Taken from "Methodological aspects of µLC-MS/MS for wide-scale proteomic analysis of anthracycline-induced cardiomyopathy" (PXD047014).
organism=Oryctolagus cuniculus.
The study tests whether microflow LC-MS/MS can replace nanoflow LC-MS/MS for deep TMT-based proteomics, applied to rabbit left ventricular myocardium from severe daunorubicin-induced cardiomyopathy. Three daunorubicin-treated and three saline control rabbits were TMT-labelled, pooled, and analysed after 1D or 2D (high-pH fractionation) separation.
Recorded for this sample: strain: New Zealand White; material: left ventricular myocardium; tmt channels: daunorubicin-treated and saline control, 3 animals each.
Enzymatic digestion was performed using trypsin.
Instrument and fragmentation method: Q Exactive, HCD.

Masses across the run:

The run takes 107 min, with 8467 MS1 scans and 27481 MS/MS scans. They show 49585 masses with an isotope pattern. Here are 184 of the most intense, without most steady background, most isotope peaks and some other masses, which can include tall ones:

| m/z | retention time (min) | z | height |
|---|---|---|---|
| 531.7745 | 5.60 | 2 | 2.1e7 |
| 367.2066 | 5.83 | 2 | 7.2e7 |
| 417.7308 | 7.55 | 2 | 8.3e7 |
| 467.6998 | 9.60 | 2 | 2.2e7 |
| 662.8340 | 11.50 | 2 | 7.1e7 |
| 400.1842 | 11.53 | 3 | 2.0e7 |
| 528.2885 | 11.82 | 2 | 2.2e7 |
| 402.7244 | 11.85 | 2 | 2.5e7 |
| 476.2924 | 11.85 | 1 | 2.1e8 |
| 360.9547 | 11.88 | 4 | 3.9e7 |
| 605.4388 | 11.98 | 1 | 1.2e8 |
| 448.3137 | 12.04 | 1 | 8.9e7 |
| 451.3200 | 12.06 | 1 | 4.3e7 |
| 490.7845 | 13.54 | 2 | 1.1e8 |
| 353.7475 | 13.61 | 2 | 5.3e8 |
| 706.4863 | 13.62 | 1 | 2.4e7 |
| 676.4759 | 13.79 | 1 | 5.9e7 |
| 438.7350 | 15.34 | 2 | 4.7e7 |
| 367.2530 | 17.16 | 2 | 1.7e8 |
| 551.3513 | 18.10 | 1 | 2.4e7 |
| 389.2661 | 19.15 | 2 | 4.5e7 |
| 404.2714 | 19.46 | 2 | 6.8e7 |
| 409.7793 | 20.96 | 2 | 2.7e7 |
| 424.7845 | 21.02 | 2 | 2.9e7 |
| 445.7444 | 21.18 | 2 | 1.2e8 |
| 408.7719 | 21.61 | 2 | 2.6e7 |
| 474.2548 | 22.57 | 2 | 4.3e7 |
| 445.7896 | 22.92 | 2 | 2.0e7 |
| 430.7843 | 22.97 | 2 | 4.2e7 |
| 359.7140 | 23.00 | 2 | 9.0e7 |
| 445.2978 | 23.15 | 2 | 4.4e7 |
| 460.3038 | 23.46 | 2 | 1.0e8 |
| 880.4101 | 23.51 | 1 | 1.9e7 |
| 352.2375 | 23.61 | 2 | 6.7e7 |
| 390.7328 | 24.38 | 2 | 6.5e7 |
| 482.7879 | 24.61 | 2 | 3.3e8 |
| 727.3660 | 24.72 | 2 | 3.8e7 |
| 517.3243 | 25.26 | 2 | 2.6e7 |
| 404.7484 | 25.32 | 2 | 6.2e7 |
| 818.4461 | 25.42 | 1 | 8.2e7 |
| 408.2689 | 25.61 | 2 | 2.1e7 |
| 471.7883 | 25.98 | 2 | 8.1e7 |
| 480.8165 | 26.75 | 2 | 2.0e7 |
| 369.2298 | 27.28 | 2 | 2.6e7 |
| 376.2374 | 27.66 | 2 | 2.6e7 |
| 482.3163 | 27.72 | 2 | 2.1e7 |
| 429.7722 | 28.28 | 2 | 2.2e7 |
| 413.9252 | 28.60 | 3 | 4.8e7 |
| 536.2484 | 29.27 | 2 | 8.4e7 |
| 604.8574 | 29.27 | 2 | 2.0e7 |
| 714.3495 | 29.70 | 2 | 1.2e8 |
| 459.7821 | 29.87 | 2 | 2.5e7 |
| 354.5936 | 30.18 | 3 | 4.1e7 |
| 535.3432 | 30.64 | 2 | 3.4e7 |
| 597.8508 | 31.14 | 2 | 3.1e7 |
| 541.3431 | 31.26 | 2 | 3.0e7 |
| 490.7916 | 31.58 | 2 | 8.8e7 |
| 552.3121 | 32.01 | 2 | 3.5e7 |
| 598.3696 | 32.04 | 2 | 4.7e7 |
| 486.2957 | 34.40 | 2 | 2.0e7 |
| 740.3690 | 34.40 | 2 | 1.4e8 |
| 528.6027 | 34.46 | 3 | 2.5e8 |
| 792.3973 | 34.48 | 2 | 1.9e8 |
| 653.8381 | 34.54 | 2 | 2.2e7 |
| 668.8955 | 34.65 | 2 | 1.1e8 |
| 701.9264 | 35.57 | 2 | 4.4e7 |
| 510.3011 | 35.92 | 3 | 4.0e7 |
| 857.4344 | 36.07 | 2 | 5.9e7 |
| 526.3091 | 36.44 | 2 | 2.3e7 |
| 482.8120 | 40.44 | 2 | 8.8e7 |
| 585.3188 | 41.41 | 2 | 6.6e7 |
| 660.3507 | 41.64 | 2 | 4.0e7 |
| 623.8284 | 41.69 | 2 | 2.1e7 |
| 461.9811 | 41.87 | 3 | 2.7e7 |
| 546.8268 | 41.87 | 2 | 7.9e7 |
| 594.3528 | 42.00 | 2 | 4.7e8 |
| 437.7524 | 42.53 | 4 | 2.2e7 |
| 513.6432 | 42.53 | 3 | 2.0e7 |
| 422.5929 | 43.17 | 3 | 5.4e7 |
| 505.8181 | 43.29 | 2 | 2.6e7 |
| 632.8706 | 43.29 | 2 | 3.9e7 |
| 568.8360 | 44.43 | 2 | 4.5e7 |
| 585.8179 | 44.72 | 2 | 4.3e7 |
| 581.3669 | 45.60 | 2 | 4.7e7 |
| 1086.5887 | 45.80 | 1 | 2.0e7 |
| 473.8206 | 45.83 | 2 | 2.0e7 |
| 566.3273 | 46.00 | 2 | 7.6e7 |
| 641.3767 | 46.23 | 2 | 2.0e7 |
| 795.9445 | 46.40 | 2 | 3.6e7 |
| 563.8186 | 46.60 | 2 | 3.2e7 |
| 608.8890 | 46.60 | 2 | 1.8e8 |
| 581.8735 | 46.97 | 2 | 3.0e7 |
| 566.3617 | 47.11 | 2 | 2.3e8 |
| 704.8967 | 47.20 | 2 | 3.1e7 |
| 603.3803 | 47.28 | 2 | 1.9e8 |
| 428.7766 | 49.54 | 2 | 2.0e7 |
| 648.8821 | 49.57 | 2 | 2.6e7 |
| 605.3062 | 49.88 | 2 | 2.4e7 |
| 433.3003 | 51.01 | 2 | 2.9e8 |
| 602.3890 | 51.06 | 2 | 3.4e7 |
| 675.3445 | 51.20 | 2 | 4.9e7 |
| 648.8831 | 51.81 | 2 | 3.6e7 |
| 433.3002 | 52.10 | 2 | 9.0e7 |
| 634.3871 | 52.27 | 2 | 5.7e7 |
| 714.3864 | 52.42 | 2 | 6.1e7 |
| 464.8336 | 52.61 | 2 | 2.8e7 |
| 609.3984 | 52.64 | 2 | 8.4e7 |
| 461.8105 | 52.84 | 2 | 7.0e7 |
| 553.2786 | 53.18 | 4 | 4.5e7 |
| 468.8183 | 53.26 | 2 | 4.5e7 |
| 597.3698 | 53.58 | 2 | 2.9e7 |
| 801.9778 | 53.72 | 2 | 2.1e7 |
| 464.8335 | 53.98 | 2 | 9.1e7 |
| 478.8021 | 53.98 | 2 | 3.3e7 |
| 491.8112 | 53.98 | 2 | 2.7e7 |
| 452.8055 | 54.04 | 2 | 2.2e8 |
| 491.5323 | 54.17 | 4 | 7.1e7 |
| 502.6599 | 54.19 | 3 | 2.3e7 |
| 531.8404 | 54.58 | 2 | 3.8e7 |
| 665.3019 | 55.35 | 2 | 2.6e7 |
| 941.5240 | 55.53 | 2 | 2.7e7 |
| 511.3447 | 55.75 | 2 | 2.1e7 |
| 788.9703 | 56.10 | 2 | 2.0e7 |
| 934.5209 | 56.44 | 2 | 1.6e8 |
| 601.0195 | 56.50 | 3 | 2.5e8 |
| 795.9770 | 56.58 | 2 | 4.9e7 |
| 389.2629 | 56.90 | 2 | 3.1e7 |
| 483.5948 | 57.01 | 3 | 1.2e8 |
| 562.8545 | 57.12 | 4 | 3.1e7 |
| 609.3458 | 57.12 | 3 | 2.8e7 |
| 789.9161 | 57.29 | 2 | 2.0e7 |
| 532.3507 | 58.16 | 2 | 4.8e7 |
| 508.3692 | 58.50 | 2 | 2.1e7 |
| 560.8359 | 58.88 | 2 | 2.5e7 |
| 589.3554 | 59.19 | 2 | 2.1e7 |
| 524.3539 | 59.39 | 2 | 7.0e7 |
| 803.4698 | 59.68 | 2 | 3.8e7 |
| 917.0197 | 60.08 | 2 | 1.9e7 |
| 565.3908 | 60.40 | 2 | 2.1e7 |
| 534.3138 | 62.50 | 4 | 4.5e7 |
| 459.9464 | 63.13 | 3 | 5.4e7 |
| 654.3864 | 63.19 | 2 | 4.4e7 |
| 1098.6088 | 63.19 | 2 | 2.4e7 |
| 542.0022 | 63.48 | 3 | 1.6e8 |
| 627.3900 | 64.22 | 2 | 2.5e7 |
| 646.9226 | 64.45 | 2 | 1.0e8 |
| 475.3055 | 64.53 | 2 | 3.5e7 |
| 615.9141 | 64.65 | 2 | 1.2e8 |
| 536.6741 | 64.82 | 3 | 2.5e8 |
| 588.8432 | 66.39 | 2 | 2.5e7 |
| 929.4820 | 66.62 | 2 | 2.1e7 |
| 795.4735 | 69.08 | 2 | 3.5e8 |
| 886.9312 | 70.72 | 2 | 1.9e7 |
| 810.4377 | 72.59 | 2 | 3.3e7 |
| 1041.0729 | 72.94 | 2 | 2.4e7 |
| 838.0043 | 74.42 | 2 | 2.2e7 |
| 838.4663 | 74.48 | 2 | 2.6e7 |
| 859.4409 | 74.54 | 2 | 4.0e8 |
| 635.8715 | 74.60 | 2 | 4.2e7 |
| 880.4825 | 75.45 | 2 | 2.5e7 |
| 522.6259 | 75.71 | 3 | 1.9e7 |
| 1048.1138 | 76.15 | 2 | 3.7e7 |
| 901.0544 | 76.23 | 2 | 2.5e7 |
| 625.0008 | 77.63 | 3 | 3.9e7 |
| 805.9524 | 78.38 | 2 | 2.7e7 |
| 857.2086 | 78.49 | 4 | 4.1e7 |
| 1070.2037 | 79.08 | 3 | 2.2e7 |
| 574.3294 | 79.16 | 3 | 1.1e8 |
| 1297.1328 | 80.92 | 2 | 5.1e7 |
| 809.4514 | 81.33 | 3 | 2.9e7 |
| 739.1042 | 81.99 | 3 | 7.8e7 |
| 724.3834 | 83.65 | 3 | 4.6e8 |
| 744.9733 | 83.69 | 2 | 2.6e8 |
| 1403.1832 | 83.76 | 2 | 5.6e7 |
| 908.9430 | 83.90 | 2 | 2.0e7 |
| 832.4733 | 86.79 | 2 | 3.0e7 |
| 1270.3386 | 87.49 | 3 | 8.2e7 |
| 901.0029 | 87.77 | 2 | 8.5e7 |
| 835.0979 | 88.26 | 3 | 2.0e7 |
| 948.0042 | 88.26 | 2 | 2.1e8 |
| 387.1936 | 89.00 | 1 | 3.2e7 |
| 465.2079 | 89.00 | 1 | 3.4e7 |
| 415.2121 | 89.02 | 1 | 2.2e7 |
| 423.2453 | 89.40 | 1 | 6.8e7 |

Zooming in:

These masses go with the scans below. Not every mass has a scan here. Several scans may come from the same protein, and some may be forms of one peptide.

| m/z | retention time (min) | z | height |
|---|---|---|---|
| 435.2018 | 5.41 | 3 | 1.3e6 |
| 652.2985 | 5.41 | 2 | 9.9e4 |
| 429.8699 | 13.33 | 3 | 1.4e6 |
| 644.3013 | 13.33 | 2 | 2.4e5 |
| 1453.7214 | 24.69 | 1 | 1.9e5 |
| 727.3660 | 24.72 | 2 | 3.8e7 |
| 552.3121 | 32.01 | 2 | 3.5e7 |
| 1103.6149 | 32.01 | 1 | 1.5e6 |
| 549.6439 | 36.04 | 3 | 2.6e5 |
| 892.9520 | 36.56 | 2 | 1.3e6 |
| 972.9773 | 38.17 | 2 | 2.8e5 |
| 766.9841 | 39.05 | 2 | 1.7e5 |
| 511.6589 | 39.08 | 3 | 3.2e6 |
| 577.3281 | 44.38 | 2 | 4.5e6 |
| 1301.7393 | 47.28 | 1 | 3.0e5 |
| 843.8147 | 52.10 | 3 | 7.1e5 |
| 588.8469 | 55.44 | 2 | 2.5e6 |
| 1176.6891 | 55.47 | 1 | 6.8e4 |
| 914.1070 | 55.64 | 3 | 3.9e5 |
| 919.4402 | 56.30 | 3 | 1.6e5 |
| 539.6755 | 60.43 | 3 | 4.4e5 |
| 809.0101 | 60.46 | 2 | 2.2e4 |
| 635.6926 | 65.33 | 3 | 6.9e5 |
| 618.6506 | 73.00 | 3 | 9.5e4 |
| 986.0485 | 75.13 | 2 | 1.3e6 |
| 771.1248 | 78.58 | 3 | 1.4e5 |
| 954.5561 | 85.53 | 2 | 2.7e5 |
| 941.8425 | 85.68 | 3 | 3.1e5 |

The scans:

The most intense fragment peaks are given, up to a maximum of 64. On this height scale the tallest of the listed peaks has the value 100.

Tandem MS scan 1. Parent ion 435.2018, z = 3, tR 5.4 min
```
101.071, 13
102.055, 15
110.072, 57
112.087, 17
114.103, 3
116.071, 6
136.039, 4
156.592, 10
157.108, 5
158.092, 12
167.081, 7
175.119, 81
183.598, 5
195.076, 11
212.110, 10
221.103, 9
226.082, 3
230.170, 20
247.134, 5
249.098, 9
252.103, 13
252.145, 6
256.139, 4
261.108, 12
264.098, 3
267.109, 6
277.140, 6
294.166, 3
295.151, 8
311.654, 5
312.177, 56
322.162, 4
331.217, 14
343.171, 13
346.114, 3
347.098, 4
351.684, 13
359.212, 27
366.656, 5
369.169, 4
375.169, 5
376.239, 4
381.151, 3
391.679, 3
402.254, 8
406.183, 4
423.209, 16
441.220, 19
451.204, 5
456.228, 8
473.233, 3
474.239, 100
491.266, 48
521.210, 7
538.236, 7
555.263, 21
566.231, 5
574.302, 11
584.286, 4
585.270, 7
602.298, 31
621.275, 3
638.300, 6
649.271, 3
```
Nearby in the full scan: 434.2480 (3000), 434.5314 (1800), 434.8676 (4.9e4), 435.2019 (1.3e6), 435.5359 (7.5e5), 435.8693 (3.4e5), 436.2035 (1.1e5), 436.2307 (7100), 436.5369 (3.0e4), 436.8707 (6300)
Ion assignments:
- b2, 474.239
- y1, 175.119
- immonium H, 110.072
- y2, 312.177
- b3, 602.298
- b1, 359.212
- y4, 555.263
- tag ion, 230.170
- y3, 441.220
- immonium R-17, 112.087
- y3-18, 423.209
- immonium E, 102.055
- a1, 331.217
- immonium Q, 101.071
- y1-17, 158.092
- a3, 574.302
- y2^2, 156.592
- y3-18^2, 212.110
- internal EH-18, 249.098
- y2-17, 295.151
- b2-18, 456.228
- y4-17, 538.236
- b3-17, 585.270
- internal EH, 267.109
- y5-64, 638.300
- y1-18, 157.108
- b3-18, 584.286
- y2-18, 294.166
- internal NEH, 381.151
Top hit: (+229.16)-EDQM(+15.99)NEHR
Assignment confidence: 0.99

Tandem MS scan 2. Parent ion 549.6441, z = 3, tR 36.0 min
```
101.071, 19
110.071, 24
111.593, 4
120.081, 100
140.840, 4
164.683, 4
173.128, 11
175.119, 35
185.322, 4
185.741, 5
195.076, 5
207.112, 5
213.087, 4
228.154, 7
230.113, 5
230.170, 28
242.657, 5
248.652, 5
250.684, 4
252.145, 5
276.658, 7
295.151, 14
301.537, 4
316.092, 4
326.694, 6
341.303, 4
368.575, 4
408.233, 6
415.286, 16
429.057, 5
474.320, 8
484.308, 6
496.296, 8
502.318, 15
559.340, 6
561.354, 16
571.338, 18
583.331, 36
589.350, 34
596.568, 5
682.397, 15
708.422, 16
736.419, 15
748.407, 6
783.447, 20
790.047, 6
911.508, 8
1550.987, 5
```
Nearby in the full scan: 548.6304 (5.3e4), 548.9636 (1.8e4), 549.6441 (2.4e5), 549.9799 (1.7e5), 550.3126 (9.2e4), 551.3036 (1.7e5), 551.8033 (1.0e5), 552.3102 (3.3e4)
Ion assignments:
- immonium F, 120.081
- y5, 583.331
- y1, 175.119
- b4, 589.350
- tag ion, 230.170
- immonium H, 110.071
- y7, 783.447
- immonium Q, 101.071
- b4-18, 571.338
- a4, 561.354
- a5, 708.422
- b2, 415.286
- b3, 502.318
- b5, 736.419
- y6, 682.397
- y2-17, 295.151
- y8, 911.508
- a3, 474.320
- y4, 496.296
- y3-17, 408.233
- b3-18, 484.308
- internal QT, 230.113
- b3-18^2, 242.657
- y4^2, 248.652
Top hit: K(+229.16)GSSFQTVSALHR
Assignment confidence: 0.95
Not ruled out: (+229.16)-KGSSFQTVSALHR (0.05)

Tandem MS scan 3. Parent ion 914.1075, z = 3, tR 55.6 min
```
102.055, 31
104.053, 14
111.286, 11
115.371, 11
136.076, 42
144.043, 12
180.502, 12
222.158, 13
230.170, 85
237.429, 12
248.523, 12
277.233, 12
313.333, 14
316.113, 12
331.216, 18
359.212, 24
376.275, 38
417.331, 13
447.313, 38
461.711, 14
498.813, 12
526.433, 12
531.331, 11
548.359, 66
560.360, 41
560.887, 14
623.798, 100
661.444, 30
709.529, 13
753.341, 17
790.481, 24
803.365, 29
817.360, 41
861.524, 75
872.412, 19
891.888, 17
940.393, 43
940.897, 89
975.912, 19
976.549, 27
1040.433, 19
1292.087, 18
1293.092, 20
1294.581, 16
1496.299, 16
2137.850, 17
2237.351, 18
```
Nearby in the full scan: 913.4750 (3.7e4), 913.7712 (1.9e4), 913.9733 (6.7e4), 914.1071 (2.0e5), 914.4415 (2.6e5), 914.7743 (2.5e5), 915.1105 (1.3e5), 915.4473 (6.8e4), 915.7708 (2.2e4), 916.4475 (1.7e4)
Ion assignments:
- b8^2, 623.798
- b13^2 13C, 940.897
- tag ion, 230.170
- y6, 861.524
- y3, 548.359
- b13^2, 940.393
- b11^2, 817.360
- y2, 447.313
- y1, 376.275
- immonium E, 102.055
- y4, 661.444
- y7, 976.549
- b1, 359.212
- y5, 790.481
- b5-17, 872.412
- b15^2, 1040.433
- b14^2, 975.912
- a1, 331.216
- immonium M, 104.053
- internal N(+0.98)AE, 316.113
- y3-17, 531.331
Top hit: (+229.16)-EMNERLEDEEEMN(+0.98)AELTAK(+229.16)
Assignment confidence: 0.99

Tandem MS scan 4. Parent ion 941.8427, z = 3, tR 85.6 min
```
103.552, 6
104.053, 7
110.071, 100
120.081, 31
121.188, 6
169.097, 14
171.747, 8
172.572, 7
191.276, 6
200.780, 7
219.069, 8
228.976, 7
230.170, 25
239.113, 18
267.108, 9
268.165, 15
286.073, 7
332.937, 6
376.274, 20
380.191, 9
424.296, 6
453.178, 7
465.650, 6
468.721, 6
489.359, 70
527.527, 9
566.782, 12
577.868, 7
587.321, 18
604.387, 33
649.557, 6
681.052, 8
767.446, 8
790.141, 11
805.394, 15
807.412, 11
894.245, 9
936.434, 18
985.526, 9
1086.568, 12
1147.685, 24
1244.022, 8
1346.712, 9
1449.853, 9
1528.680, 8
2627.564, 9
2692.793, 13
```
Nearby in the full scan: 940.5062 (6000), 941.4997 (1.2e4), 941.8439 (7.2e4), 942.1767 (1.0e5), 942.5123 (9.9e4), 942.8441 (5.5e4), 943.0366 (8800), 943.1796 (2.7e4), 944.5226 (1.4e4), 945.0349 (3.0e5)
Ion assignments:
- immonium H, 110.071
- y2, 489.359
- y3, 604.387
- immonium F, 120.081
- tag ion, 230.170
- y8, 1147.685
- y1, 376.274
- internal HE-28, 239.113
- b3, 587.321
- b6, 936.434
- b5, 805.394
- internal PAV, 268.165
- internal PA, 169.097
- b8-64, 1086.568
- internal LHE, 380.191
- b10-64, 1346.712
- internal HE, 267.108
- y4, 767.446
- immonium M, 104.053
Top hit: (+229.16)-IEDM(+15.99)AMLTFLHEPAVLYN(+0.98)LK(+229.16)
Assignment confidence: 0.90

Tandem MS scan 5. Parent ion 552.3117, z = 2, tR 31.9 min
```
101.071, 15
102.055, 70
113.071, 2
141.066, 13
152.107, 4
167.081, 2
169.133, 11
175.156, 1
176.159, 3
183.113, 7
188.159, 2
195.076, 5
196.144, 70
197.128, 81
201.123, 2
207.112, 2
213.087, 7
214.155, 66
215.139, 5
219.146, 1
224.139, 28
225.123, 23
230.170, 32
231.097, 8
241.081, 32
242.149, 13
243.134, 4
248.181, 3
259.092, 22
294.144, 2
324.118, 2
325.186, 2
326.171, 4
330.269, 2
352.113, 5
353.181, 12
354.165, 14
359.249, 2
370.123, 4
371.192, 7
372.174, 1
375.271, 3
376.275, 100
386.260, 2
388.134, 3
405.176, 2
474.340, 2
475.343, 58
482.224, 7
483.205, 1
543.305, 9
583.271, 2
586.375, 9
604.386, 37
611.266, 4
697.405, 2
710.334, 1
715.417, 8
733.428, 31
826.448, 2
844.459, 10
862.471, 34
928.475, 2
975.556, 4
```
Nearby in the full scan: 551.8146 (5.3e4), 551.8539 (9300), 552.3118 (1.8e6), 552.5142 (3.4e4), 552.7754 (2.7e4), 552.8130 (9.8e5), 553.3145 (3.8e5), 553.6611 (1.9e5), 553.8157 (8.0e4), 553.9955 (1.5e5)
Ion assignments:
- y1, 376.275
- immonium E, 102.055
- a2, 214.155
- y2, 475.343
- y3, 604.386
- y5, 862.471
- tag ion, 230.170
- internal EE-18, 241.081
- y4, 733.428
- b2-18, 224.139
- b2-17, 225.123
- internal EE, 259.092
- a1, 101.071
- b3-17, 354.165
- b2, 242.149
- b3-18, 353.181
- y5-18, 844.459
- y3-18, 586.375
- p-18^2, 543.305
- internal EE-28, 231.097
- y4-18, 715.417
- b4-18, 482.224
- b3, 371.192
- internal LE-28, 215.139
- internal EEE-18, 370.123
- internal LE, 243.134
- y6, 975.556
- b5-18, 611.266
- internal EEE, 388.134
- y1-17, 359.249
- b4-17, 483.205
- b6-18, 710.334
- internal LEE, 372.174
Top hit: QLEEEVK(+229.16)
Assignment confidence: 0.99

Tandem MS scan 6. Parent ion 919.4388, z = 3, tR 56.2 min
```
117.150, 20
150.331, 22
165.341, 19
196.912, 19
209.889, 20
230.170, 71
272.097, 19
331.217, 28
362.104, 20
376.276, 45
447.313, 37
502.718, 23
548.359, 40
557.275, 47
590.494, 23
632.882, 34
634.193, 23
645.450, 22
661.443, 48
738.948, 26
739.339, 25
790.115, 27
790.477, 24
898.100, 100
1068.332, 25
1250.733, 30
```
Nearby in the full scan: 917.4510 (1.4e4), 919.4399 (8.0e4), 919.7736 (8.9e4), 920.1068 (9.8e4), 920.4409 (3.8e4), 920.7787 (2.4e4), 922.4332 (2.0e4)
Against scan 3, this peptide measures about 15.99 Da heavier. The peaks in common include scan 3's y1, y2, y3 and y4.
Ion assignments:
- p-64^3, 898.100
- tag ion, 230.170
- y4, 661.443
- b3-64, 557.275
- y1, 376.276
- y3, 548.359
- y2, 447.313
- a1, 331.217
Top hit: (+229.16)-EM(+15.99)N(+0.98)ERLEDEEEMNAELTAK(+229.16)
Assignment confidence: 0.55
Not ruled out: (+229.16)-EM(+15.99)NERLEDEEEMN(+0.98)AELTAK(+229.16) (0.30)

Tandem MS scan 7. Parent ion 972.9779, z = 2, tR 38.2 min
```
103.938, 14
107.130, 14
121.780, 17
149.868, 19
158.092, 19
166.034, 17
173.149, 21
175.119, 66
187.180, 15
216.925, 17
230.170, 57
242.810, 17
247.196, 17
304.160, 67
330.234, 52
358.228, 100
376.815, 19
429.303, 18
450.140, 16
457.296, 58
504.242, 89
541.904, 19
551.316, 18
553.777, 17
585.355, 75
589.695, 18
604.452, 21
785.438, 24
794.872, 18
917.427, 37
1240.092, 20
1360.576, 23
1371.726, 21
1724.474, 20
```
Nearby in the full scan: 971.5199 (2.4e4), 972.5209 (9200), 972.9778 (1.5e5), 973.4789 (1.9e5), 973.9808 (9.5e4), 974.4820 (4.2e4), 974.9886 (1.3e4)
Ion assignments:
- b1, 358.228
- y4, 504.242
- b3, 585.355
- y2, 304.160
- y1, 175.119
- b2, 457.296
- tag ion, 230.170
- a1, 330.234
- y8, 917.427
- b5, 785.438
- y1-17, 158.092
- a2, 429.303
Top hit: (+229.16)-QVQAEQDNLADAEER
Assignment confidence: 0.99

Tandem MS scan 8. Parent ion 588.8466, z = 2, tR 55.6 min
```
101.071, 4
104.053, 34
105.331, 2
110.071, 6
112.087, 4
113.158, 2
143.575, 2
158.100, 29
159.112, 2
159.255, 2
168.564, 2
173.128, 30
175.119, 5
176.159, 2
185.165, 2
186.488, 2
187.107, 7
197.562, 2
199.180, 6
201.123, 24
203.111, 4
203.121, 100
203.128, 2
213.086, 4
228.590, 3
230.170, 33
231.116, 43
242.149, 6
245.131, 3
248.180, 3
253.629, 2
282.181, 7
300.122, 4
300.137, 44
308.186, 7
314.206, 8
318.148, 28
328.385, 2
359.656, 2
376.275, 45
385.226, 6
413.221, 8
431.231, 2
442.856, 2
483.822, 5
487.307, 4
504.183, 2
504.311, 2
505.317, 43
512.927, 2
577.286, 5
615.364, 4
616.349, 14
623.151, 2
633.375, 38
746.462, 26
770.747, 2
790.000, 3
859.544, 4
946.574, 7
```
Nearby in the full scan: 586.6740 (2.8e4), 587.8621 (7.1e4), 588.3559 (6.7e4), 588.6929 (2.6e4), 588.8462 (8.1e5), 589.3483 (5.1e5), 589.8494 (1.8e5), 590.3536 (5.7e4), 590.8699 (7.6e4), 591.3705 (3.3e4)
Ion assignments:
- a2, 203.121
- y1, 376.275
- b3-18, 300.137
- b2, 231.116
- y2, 505.317
- y3, 633.375
- immonium M, 104.053
- tag ion, 230.170
- internal SL-28, 173.128
- b3, 318.148
- y4, 746.462
- internal SL, 201.123
- y3-17, 616.349
- b4-18, 413.221
- internal SLL, 314.206
- internal VS, 187.107
- y6, 946.574
- internal LQ, 242.149
- y2-18, 487.307
- y3-18, 615.364
- immonium Q, 101.071
- y5, 859.544
- b4, 431.231
- internal VS-28, 159.112
Top hit: MVSLLQEK(+229.16)
Assignment confidence: 0.99

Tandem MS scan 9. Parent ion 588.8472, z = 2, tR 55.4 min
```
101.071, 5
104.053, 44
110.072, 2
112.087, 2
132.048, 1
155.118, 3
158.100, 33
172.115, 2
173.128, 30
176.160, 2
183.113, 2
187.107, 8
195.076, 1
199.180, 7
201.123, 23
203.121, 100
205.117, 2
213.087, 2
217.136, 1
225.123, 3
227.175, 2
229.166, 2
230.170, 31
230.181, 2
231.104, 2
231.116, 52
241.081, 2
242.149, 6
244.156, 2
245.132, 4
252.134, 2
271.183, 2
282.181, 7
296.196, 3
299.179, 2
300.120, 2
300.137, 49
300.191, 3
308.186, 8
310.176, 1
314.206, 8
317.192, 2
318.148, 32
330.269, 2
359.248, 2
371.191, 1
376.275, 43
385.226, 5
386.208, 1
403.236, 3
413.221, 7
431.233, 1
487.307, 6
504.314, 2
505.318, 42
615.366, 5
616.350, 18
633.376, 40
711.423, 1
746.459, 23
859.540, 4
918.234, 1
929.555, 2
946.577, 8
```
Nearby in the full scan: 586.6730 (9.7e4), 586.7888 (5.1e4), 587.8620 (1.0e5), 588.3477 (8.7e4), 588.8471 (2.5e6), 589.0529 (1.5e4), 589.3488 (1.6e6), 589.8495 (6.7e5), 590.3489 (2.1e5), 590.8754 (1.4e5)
Same precursor as scan 8 and at about the same time. Shared peaks include that scan's b3, b4, y1, y2, y3, y4, y5 and y6.
Ion assignments:
- a2, 203.121
- b2, 231.116
- b3-18, 300.137
- immonium M, 104.053
- y1, 376.275
- y2, 505.318
- y3, 633.376
- b3, 318.148
- tag ion, 230.170
- internal SL-28, 173.128
- y4, 746.459
- internal SL, 201.123
- y3-17, 616.350
- y6, 946.577
- internal VS, 187.107
- internal SLL, 314.206
- internal VSL-18, 282.181
- b4-18, 413.221
- internal LL-28, 199.180
- internal LQ, 242.149
- y2-18, 487.307
- immonium Q, 101.071
- y3-18, 615.366
- y5, 859.540
- internal VSL, 300.191
- internal SLL-18, 296.196
- a4, 403.236
- internal LL, 227.175
- internal SL-18, 183.113
- y1-17, 359.248
- y6-17, 929.555
- internal LQE, 371.191
- b4, 431.233
Top hit: MVSLLQEK(+229.16)
Assignment confidence: 0.99

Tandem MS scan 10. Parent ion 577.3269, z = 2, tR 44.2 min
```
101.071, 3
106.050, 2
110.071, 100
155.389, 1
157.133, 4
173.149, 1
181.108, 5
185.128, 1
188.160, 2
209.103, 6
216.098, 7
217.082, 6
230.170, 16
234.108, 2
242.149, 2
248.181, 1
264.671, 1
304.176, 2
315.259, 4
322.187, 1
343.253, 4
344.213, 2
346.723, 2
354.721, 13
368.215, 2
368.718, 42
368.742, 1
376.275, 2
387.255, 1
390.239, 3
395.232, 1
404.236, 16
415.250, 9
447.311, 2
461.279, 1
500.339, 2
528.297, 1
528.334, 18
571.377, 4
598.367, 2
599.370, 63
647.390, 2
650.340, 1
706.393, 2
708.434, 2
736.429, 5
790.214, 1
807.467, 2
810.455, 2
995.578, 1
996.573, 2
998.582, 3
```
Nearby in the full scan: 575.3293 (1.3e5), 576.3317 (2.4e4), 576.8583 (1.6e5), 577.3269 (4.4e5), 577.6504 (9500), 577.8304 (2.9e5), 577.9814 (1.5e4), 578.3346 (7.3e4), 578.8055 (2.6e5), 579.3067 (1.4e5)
Ion assignments:
- immonium H, 110.071
- b4, 599.370
- b5^2, 368.718
- b3, 528.334
- tag ion, 230.170
- b6^2, 404.236
- b2, 415.250
- y2-18, 216.098
- internal AH, 209.103
- y2-17, 217.082
- b5, 736.429
- internal AH-28, 181.108
- a4, 571.377
- internal AL-28, 157.133
- immonium Q, 101.071
- internal LQ, 242.149
- a5, 708.434
- y1, 106.050
- b1, 344.213
- y2, 234.108
- b6, 807.467
- a3, 500.339
- internal AL, 185.128
- a2, 387.255
- b6-18^2, 395.232
- internal LAH, 322.187
Top hit: (+229.16)-NALAHALQS
Assignment confidence: 0.90

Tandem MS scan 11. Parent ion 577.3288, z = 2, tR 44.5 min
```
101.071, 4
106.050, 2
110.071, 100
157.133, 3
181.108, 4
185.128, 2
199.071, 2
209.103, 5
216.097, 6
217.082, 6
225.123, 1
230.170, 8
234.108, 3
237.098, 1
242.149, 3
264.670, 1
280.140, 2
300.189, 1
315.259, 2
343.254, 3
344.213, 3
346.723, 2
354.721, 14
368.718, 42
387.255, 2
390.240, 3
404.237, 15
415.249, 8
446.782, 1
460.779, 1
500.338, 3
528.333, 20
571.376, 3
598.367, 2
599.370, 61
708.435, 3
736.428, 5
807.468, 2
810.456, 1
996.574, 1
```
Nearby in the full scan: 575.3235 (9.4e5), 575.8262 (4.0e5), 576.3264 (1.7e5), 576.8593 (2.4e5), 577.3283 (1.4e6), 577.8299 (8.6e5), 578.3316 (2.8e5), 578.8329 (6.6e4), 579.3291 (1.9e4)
Same precursor as scan 10 and at about the same time. Recurring here: that scan's b3, b4, b5, b5^2, b6, b6^2, y1 and y2.
Ion assignments:
- immonium H, 110.071
- b4, 599.370
- b5^2, 368.718
- b3, 528.333
- b6^2, 404.237
- b2, 415.249
- tag ion, 230.170
- y2-18, 216.097
- y2-17, 217.082
- internal AH, 209.103
- b5, 736.428
- internal AH-28, 181.108
- immonium Q, 101.071
- internal AL-28, 157.133
- a4, 571.376
- a5, 708.435
- b1, 344.213
- internal LQ, 242.149
- y2, 234.108
- a3, 500.338
- y1, 106.050
- a2, 387.255
- internal AHA, 280.140
- b6, 807.468
- internal AL, 185.128
- b7^2, 460.779
Top hit: (+229.16)-NALAHALQS
Assignment confidence: 0.99

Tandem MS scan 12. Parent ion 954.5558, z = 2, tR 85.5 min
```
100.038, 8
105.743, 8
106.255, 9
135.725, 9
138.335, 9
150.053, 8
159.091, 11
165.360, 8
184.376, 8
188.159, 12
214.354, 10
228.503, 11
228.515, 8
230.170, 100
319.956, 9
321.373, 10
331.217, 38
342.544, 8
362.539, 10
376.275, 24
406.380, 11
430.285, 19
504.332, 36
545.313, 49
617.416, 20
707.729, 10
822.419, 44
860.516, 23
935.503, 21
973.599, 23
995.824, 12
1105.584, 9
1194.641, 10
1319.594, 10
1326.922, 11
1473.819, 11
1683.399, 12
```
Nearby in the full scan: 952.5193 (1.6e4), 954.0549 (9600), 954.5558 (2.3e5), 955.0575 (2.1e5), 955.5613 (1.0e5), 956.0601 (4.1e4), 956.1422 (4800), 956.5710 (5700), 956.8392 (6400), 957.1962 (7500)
Ion assignments:
- tag ion, 230.170
- b3, 545.313
- b5, 822.419
- b1, 331.217
- y2, 504.332
- y1, 376.275
- y5, 860.516
- y6, 973.599
- b6, 935.503
- y3, 617.416
- b2, 430.285
- immonium W, 159.091
Top hit: (+229.16)-TVDYNILGWLQK(+229.16)
Assignment confidence: 0.99

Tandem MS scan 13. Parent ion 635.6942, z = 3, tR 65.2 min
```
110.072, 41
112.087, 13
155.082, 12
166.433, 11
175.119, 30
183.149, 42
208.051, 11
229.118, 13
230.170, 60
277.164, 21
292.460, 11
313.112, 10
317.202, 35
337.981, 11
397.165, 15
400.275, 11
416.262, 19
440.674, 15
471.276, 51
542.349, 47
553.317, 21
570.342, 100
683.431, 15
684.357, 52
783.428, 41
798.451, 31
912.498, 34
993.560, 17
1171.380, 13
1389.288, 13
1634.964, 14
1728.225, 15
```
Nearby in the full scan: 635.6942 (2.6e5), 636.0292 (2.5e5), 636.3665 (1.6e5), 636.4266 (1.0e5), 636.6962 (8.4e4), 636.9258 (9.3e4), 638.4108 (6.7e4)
Ion assignments:
- b4, 570.342
- tag ion, 230.170
- y5, 684.357
- b3, 471.276
- a4, 542.349
- y6, 783.428
- immonium H, 110.072
- b1, 317.202
- b7, 912.498
- b6, 798.451
- y1, 175.119
- y4^2, 277.164
- y4, 553.317
- y3, 416.262
- y8, 993.560
- internal MHQ, 397.165
- b5, 683.431
- immonium R-17, 112.087
- internal ID, 229.118
- internal PG, 155.082
Top hit: (+229.16)-SPGVIDNPLVMHQLR
Assignment confidence: 0.99

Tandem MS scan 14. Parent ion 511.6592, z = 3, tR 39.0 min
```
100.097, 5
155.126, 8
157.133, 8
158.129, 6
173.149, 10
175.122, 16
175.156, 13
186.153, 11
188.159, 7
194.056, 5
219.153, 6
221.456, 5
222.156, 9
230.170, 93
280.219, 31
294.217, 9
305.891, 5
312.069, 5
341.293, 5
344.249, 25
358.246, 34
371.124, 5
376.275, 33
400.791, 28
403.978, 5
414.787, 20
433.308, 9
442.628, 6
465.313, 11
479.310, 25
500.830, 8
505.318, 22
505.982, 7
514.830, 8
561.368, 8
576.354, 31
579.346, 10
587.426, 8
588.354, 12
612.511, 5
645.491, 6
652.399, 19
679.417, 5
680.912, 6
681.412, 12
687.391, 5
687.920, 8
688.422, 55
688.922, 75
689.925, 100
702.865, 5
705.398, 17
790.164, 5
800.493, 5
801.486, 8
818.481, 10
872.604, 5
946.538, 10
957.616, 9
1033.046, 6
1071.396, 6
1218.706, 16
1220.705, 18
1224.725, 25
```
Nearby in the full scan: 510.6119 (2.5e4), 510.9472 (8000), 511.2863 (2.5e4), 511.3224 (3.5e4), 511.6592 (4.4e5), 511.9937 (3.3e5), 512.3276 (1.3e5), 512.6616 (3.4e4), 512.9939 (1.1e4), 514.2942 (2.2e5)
Ion assignments:
- tag ion, 230.170
- b2^2, 358.246
- y1, 376.275
- y3, 576.354
- b4^2, 479.310
- y2, 505.318
- b3^2, 414.787
- y4, 705.398
- y5, 818.481
- y6, 946.538
- b6^2, 579.346
- b1^2, 294.217
- b4, 957.616
- b5^2, 514.830
- b1, 587.426
- p-17^3, 505.982
- y4-18, 687.391
Top hit: (+229.16)-K(+229.16)QLEAEK(+229.16)
Assignment confidence: 0.99

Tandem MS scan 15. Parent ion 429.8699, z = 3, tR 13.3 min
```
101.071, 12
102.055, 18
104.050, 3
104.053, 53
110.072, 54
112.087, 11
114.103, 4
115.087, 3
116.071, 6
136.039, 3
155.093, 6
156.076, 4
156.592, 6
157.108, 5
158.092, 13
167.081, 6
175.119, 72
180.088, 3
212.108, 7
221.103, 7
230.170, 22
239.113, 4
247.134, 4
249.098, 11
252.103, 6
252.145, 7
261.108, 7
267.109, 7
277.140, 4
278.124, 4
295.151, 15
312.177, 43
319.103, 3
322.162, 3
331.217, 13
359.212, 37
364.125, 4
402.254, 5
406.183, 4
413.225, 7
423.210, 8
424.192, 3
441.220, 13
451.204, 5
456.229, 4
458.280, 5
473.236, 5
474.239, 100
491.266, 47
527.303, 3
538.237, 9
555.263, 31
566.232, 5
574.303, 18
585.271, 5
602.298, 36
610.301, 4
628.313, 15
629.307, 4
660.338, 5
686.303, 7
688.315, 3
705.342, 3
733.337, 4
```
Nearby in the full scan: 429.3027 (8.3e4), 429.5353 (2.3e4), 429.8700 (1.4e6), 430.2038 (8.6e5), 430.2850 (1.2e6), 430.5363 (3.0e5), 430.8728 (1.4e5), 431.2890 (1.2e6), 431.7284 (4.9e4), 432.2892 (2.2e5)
Against scan 1, this peptide measures about 16.00 Da lighter. The peaks in common include scan 1's b1, b2, b3, y1, y2, y2^2, y3 and y4.
Ion assignments:
- b2, 474.239
- y1, 175.119
- immonium H, 110.072
- immonium M, 104.053
- y2, 312.177
- b1, 359.212
- b3, 602.298
- y4, 555.263
- tag ion, 230.170
- a3, 574.303
- immonium E, 102.055
- y2-17, 295.151
- y3, 441.220
- a1, 331.217
- y1-17, 158.092
- immonium Q, 101.071
- immonium R-17, 112.087
- internal EH-18, 249.098
- y4-17, 538.237
- y3-18, 423.210
- internal EH, 267.109
- y5, 686.303
- y3-18^2, 212.108
- y2^2, 156.592
- b3-17, 585.271
- y1-18, 157.108
- internal EH-28, 239.113
- b2-18, 456.229
- b4, 733.337
- a4, 705.342
- p-17^3, 424.192
Top hit: (+229.16)-EDQMNEHR
Assignment confidence: 0.99

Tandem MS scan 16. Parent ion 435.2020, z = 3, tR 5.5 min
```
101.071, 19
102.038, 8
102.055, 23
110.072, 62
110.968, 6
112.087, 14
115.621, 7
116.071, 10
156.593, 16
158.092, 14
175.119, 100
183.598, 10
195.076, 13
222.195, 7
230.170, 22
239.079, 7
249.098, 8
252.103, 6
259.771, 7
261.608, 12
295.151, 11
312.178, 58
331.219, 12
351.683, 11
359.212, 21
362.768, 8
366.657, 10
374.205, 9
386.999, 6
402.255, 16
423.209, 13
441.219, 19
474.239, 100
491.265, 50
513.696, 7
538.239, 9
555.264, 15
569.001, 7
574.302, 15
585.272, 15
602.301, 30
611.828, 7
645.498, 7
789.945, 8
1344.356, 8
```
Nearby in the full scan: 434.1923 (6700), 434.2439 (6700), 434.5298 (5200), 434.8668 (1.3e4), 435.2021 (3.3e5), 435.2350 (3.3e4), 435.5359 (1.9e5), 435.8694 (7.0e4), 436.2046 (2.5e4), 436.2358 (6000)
The same precursor as scan 1 and at about the same time. Recurring here: that scan's b1, b2, b3, y1, y2, y2^2, y3 and y4.
Ion assignments:
- y1, 175.119
- b2, 474.239
- immonium H, 110.072
- y2, 312.178
- b3, 602.301
- immonium E, 102.055
- tag ion, 230.170
- b1, 359.212
- immonium Q, 101.071
- y3, 441.219
- y2^2, 156.593
- a3, 574.302
- y4, 555.264
- b3-17, 585.272
- immonium R-17, 112.087
- y1-17, 158.092
- y3-18, 423.209
- a1, 331.219
- y2-17, 295.151
- y4-17, 538.239
Top hit: (+229.16)-EDQM(+15.99)NEHR
Assignment confidence: 0.99

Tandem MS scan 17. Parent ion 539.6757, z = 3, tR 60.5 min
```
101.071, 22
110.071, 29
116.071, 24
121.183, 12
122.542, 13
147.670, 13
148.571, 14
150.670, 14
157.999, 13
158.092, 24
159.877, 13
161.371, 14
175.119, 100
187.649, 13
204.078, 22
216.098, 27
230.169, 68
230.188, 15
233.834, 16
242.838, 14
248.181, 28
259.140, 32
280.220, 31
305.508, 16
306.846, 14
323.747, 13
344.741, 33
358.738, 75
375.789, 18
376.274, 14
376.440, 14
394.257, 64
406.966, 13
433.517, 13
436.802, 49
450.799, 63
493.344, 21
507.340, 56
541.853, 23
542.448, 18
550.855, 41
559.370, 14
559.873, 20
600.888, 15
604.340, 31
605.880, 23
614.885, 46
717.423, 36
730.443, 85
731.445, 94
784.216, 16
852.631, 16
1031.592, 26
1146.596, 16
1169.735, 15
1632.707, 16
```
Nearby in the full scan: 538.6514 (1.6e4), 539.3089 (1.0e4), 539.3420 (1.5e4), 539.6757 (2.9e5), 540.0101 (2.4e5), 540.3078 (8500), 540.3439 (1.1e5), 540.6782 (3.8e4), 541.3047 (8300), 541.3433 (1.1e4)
Ion assignments:
- y1, 175.119
- b2^2, 358.738
- tag ion, 230.169
- b3^2, 394.257
- b4^2, 450.799
- b5^2, 507.340
- b7^2, 614.885
- b6^2, 550.855
- y6, 717.423
- y2-17, 259.140
- y5, 604.340
- y1-17, 158.092
- b6-18^2, 541.853
- b7-18^2, 605.880
- immonium Q, 101.071
Top hit: (+229.16)-K(+229.16)EALISQLTR
Assignment confidence: 0.99

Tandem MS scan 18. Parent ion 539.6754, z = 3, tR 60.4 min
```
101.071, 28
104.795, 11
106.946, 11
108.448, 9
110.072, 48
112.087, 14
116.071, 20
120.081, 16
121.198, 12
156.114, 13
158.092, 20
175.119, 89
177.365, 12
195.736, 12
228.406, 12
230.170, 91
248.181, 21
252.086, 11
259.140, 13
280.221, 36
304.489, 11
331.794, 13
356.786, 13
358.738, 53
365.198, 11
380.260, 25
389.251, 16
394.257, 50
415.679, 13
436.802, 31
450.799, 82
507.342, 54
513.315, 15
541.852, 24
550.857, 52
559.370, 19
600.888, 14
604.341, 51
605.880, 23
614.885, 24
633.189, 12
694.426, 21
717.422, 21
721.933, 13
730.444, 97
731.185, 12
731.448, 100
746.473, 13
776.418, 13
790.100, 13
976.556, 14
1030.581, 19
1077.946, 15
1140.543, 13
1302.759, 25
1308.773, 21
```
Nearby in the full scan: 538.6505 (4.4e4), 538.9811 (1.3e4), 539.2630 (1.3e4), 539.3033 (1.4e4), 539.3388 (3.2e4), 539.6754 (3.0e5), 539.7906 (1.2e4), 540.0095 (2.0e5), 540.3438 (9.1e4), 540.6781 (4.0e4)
Same precursor as scan 17 and at about the same time. The peaks in common include that scan's b3^2, b4^2, b5^2, b6^2, b7^2, y1, y5 and y6.
Ion assignments:
- tag ion, 230.170
- y1, 175.119
- b4^2, 450.799
- b5^2, 507.342
- b2^2, 358.738
- b6^2, 550.857
- y5, 604.341
- b3^2, 394.257
- immonium Q, 101.071
- b6-18^2, 541.852
- b7^2, 614.885
- b7-18^2, 605.880
- y6, 717.422
- y1-17, 158.092
- y9, 1030.581
- y3, 389.251
- immonium R-17, 112.087
- y2-17, 259.140
Top hit: (+229.16)-K(+229.16)EALISQLTR
Assignment confidence: 0.99

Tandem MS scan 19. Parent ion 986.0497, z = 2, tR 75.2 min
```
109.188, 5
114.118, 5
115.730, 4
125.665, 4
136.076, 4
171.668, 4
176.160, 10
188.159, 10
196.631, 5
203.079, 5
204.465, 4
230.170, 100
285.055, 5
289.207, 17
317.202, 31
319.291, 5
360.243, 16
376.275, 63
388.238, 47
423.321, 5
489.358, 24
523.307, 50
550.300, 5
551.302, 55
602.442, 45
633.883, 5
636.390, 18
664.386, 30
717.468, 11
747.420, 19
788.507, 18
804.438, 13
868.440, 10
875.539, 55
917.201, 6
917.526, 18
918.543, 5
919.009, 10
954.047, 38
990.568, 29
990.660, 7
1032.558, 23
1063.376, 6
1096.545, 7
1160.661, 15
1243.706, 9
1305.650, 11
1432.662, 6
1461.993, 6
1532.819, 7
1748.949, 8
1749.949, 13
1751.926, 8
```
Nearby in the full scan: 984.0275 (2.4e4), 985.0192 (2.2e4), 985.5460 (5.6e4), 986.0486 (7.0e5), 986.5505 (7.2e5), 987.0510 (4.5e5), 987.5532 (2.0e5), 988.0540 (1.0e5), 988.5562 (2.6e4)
Ion assignments:
- tag ion, 230.170
- y1, 376.275
- b3, 551.302
- y6, 875.539
- a3, 523.307
- b2, 388.238
- y3, 602.442
- p-64^2, 954.047
- b1, 317.202
- b4, 664.386
- y7, 990.568
- y2, 489.358
- b8-64, 1032.558
- b5-64, 747.420
- y5, 788.507
- b7-64, 917.526
- a4, 636.390
- a1, 289.207
- a2, 360.243
- y9, 1160.661
- y4, 717.468
- b11-64, 1305.650
- b6, 868.440
- y10-64, 1243.706
- b8, 1096.545
- immonium Y, 136.076
Top hit: (+229.16)-SAYLM(+15.99)GLN(+0.98)SADLLK(+229.16)
Assignment confidence: 0.99

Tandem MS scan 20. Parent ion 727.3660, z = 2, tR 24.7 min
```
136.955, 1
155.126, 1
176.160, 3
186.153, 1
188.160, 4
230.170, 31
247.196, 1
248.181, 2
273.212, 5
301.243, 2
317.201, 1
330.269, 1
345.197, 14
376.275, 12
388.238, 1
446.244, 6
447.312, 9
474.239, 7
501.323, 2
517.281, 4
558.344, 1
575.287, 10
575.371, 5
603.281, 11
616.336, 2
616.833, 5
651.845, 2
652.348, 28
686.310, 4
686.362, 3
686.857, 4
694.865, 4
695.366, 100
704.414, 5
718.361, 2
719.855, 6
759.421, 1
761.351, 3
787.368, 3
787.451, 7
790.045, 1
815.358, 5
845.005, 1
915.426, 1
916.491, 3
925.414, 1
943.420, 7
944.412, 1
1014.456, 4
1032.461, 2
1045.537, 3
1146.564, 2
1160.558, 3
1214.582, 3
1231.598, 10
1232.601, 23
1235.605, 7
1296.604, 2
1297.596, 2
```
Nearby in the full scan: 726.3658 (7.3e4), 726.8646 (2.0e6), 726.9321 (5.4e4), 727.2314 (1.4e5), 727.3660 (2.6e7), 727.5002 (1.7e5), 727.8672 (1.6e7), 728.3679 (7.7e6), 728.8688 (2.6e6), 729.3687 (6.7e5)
Ion assignments:
- p-64^2, 695.366
- tag ion, 230.170
- b1, 345.197
- y1, 376.275
- b3, 603.281
- a3, 575.287
- y2, 447.312
- y5-64, 787.451
- b6-64, 943.420
- b2, 474.239
- a2, 446.244
- b5-64, 815.358
- y4, 704.414
- y3, 575.371
- b7-64, 1014.456
- y7-64, 1045.537
- y6-64, 916.491
- p-18^2, 718.361
- y3-17, 558.344
- a1, 317.201
Top hit: (+229.16)-DEEM(+15.99)EQAK(+229.16)
Assignment confidence: 0.99

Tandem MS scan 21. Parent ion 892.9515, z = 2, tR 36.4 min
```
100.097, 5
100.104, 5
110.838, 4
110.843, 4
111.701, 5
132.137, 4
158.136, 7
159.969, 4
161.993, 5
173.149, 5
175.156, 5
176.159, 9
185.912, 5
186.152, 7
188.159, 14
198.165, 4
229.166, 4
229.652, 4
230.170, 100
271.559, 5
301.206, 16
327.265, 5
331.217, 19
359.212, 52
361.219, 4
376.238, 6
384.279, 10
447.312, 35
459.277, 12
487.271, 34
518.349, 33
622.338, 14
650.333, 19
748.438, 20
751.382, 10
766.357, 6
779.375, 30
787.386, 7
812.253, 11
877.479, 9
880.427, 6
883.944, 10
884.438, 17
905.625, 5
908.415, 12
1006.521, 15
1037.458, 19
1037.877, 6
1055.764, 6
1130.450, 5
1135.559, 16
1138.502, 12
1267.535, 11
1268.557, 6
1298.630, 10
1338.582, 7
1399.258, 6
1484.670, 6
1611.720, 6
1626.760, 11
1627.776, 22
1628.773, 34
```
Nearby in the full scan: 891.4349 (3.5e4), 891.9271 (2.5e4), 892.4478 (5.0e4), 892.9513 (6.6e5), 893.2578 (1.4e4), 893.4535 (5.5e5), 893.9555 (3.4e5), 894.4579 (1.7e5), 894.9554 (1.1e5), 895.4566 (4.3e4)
Ion assignments:
- tag ion, 230.170
- b1, 359.212
- y2, 447.312
- b2, 487.271
- y3, 518.349
- b4, 779.375
- y5, 748.438
- b3, 650.333
- b6, 1037.458
- a1, 331.217
- p-17^2, 884.438
- y8, 1135.559
- y7, 1006.521
- a3, 622.338
- b5, 908.415
- b7, 1138.502
- a2, 459.277
- b8, 1267.535
- a4, 751.382
- y9, 1298.630
- p-18^2, 883.944
- y6, 877.479
- b9, 1338.582
- a5, 880.427
Top hit: (+229.16)-EQYEEETEAK(+229.16)A
Assignment confidence: 0.99

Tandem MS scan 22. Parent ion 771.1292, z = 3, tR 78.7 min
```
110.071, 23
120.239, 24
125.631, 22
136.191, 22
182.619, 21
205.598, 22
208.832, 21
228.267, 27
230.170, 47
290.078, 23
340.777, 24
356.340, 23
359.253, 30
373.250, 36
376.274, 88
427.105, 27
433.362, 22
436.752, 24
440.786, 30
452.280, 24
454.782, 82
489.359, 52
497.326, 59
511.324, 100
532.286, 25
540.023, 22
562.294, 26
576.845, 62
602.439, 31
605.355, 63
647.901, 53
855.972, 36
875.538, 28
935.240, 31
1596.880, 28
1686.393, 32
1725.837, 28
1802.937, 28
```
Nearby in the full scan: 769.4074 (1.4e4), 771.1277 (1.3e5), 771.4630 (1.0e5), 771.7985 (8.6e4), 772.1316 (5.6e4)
Compared with scan 19, the neutral mass is about 340.28 Da heavier. The peaks in common include that scan's y1, y2, y3 and y6.
Ion assignments:
- b5^2, 511.324
- y1, 376.274
- b4^2, 454.782
- b7^2, 605.355
- b6^2, 576.845
- y2, 489.359
- tag ion, 230.170
- b3^2, 373.250
- y3, 602.439
- y6, 875.538
Top hit: (+229.16)-K(+229.16)SAYLMGLNSADLLK(+229.16)
Assignment confidence: 0.99

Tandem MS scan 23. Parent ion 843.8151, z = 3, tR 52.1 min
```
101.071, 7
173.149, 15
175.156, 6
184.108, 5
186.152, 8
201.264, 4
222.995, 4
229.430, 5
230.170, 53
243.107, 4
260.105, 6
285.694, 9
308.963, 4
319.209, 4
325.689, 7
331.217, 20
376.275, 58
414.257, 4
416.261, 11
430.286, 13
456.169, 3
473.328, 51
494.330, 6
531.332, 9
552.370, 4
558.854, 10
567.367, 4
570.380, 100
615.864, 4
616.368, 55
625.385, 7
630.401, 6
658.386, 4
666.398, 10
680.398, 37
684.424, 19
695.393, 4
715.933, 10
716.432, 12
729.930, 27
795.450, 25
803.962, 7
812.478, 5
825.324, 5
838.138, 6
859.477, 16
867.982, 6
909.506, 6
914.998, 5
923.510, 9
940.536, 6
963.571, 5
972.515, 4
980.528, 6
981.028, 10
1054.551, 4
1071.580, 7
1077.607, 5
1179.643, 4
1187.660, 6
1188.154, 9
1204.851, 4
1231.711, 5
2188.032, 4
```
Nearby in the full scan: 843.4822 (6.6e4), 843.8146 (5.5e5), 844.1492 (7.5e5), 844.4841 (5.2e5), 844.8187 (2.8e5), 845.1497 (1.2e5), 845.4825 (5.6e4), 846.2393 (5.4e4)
Ion assignments:
- y3, 570.380
- y1, 376.275
- b7^2, 616.368
- tag ion, 230.170
- y2, 473.328
- b8^2, 680.398
- b9^2, 729.930
- b10^2, 795.450
- b1, 331.217
- y4, 684.424
- b11^2, 859.477
- b2, 430.286
- b6^2, 558.854
- b13^2 13C, 981.028
- b3, 531.332
- y3^2, 285.694
- b12^2, 923.510
- immonium Q, 101.071
- y7, 1071.580
- internal MQ, 260.105
- b5^2, 494.330
- b4, 630.401
- p-17^3, 838.138
- b13^2, 980.528
- y6, 940.536
- b12-17^2, 914.998
- y5, 812.478
- y7-17, 1054.551
- y3-18, 552.370
- internal QN, 243.107
Top hit: (+229.16)-TVTVK(+229.16)EDQVMQQNPPK(+229.16)
Assignment confidence: 0.99

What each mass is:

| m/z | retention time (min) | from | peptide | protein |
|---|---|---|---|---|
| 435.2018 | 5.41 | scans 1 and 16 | (+229.16)-EDQM(+15.99)NEHR | MYH7 |
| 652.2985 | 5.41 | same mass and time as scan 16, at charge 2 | (+229.16)-EDQM(+15.99)NEHR | MYH7 |
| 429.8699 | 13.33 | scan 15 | (+229.16)-EDQMNEHR | MYH7 |
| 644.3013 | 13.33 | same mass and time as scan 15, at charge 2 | (+229.16)-EDQMNEHR | MYH7 |
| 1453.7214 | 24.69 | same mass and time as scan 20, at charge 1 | (+229.16)-DEEM(+15.99)EQAK(+229.16) | MYH7 |
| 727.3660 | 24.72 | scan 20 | (+229.16)-DEEM(+15.99)EQAK(+229.16) | MYH7 |
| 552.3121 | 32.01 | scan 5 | QLEEEVK(+229.16) | MYH7 |
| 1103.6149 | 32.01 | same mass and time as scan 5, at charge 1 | QLEEEVK(+229.16) | MYH7 |
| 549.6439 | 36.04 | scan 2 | K(+229.16)GSSFQTVSALHR (site uncertain) | MYH7 |
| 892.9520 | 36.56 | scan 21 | (+229.16)-EQYEEETEAK(+229.16)A | MYH7 |
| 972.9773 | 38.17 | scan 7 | (+229.16)-QVQAEQDNLADAEER | MYH7 |
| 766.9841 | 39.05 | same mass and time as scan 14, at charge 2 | (+229.16)-K(+229.16)QLEAEK(+229.16) | MYH7 |
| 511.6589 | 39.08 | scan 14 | (+229.16)-K(+229.16)QLEAEK(+229.16) | MYH7 |
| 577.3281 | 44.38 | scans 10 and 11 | (+229.16)-NALAHALQS | MYH7 |
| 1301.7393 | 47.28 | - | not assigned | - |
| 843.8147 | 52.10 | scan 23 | (+229.16)-TVTVK(+229.16)EDQVMQQNPPK(+229.16) | MYH7 |
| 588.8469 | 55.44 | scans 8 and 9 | MVSLLQEK(+229.16) | MYH7 |
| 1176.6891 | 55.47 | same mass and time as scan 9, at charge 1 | MVSLLQEK(+229.16) | MYH7 |
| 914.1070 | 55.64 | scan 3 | (+229.16)-EMNERLEDEEEMN(+0.98)AELTAK(+229.16) | MYH7 (or a close relative) |
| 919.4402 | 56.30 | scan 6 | (+229.16)-EM(+15.99)N(+0.98)ERLEDEEEMNAELTAK(+229.16) (uncertain) | MYH7 (or a close relative) |
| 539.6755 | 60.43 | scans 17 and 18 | (+229.16)-K(+229.16)EALISQLTR | MYH7 |
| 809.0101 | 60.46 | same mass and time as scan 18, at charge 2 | (+229.16)-K(+229.16)EALISQLTR | MYH7 |
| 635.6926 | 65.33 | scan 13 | (+229.16)-SPGVIDNPLVMHQLR | MYH7 |
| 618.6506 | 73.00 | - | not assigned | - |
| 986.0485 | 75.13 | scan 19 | (+229.16)-SAYLM(+15.99)GLN(+0.98)SADLLK(+229.16) | MYH7 |
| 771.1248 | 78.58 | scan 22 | (+229.16)-K(+229.16)SAYLMGLNSADLLK(+229.16) | MYH7 |
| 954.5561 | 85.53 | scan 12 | (+229.16)-TVDYNILGWLQK(+229.16) | MYH7 |
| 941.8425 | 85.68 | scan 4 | (+229.16)-IEDM(+15.99)AMLTFLHEPAVLYN(+0.98)LK(+229.16) | MYH7 |

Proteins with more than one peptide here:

- Scans 1, 2, 3, 4, 5, 6, 7, 8, 9, 10, 11, 12, 13, 14, 15, 16, 17, 18, 19, 20, 21, 22 and 23: 17 peptides of Myosin-7 (MYH7, G1TW48). These scans cover residues 68-83, 87-106, 383-397, 585-596, 640-652, 680-694, 877-884, 890-904, 921-939, 1253-1260, 1294-1303, 1318-1324, 1327-1335, 1345-1355, 1531-1537 and 1580-1587 of its 1935 residues. 1 of the peptides could also come from a close relative.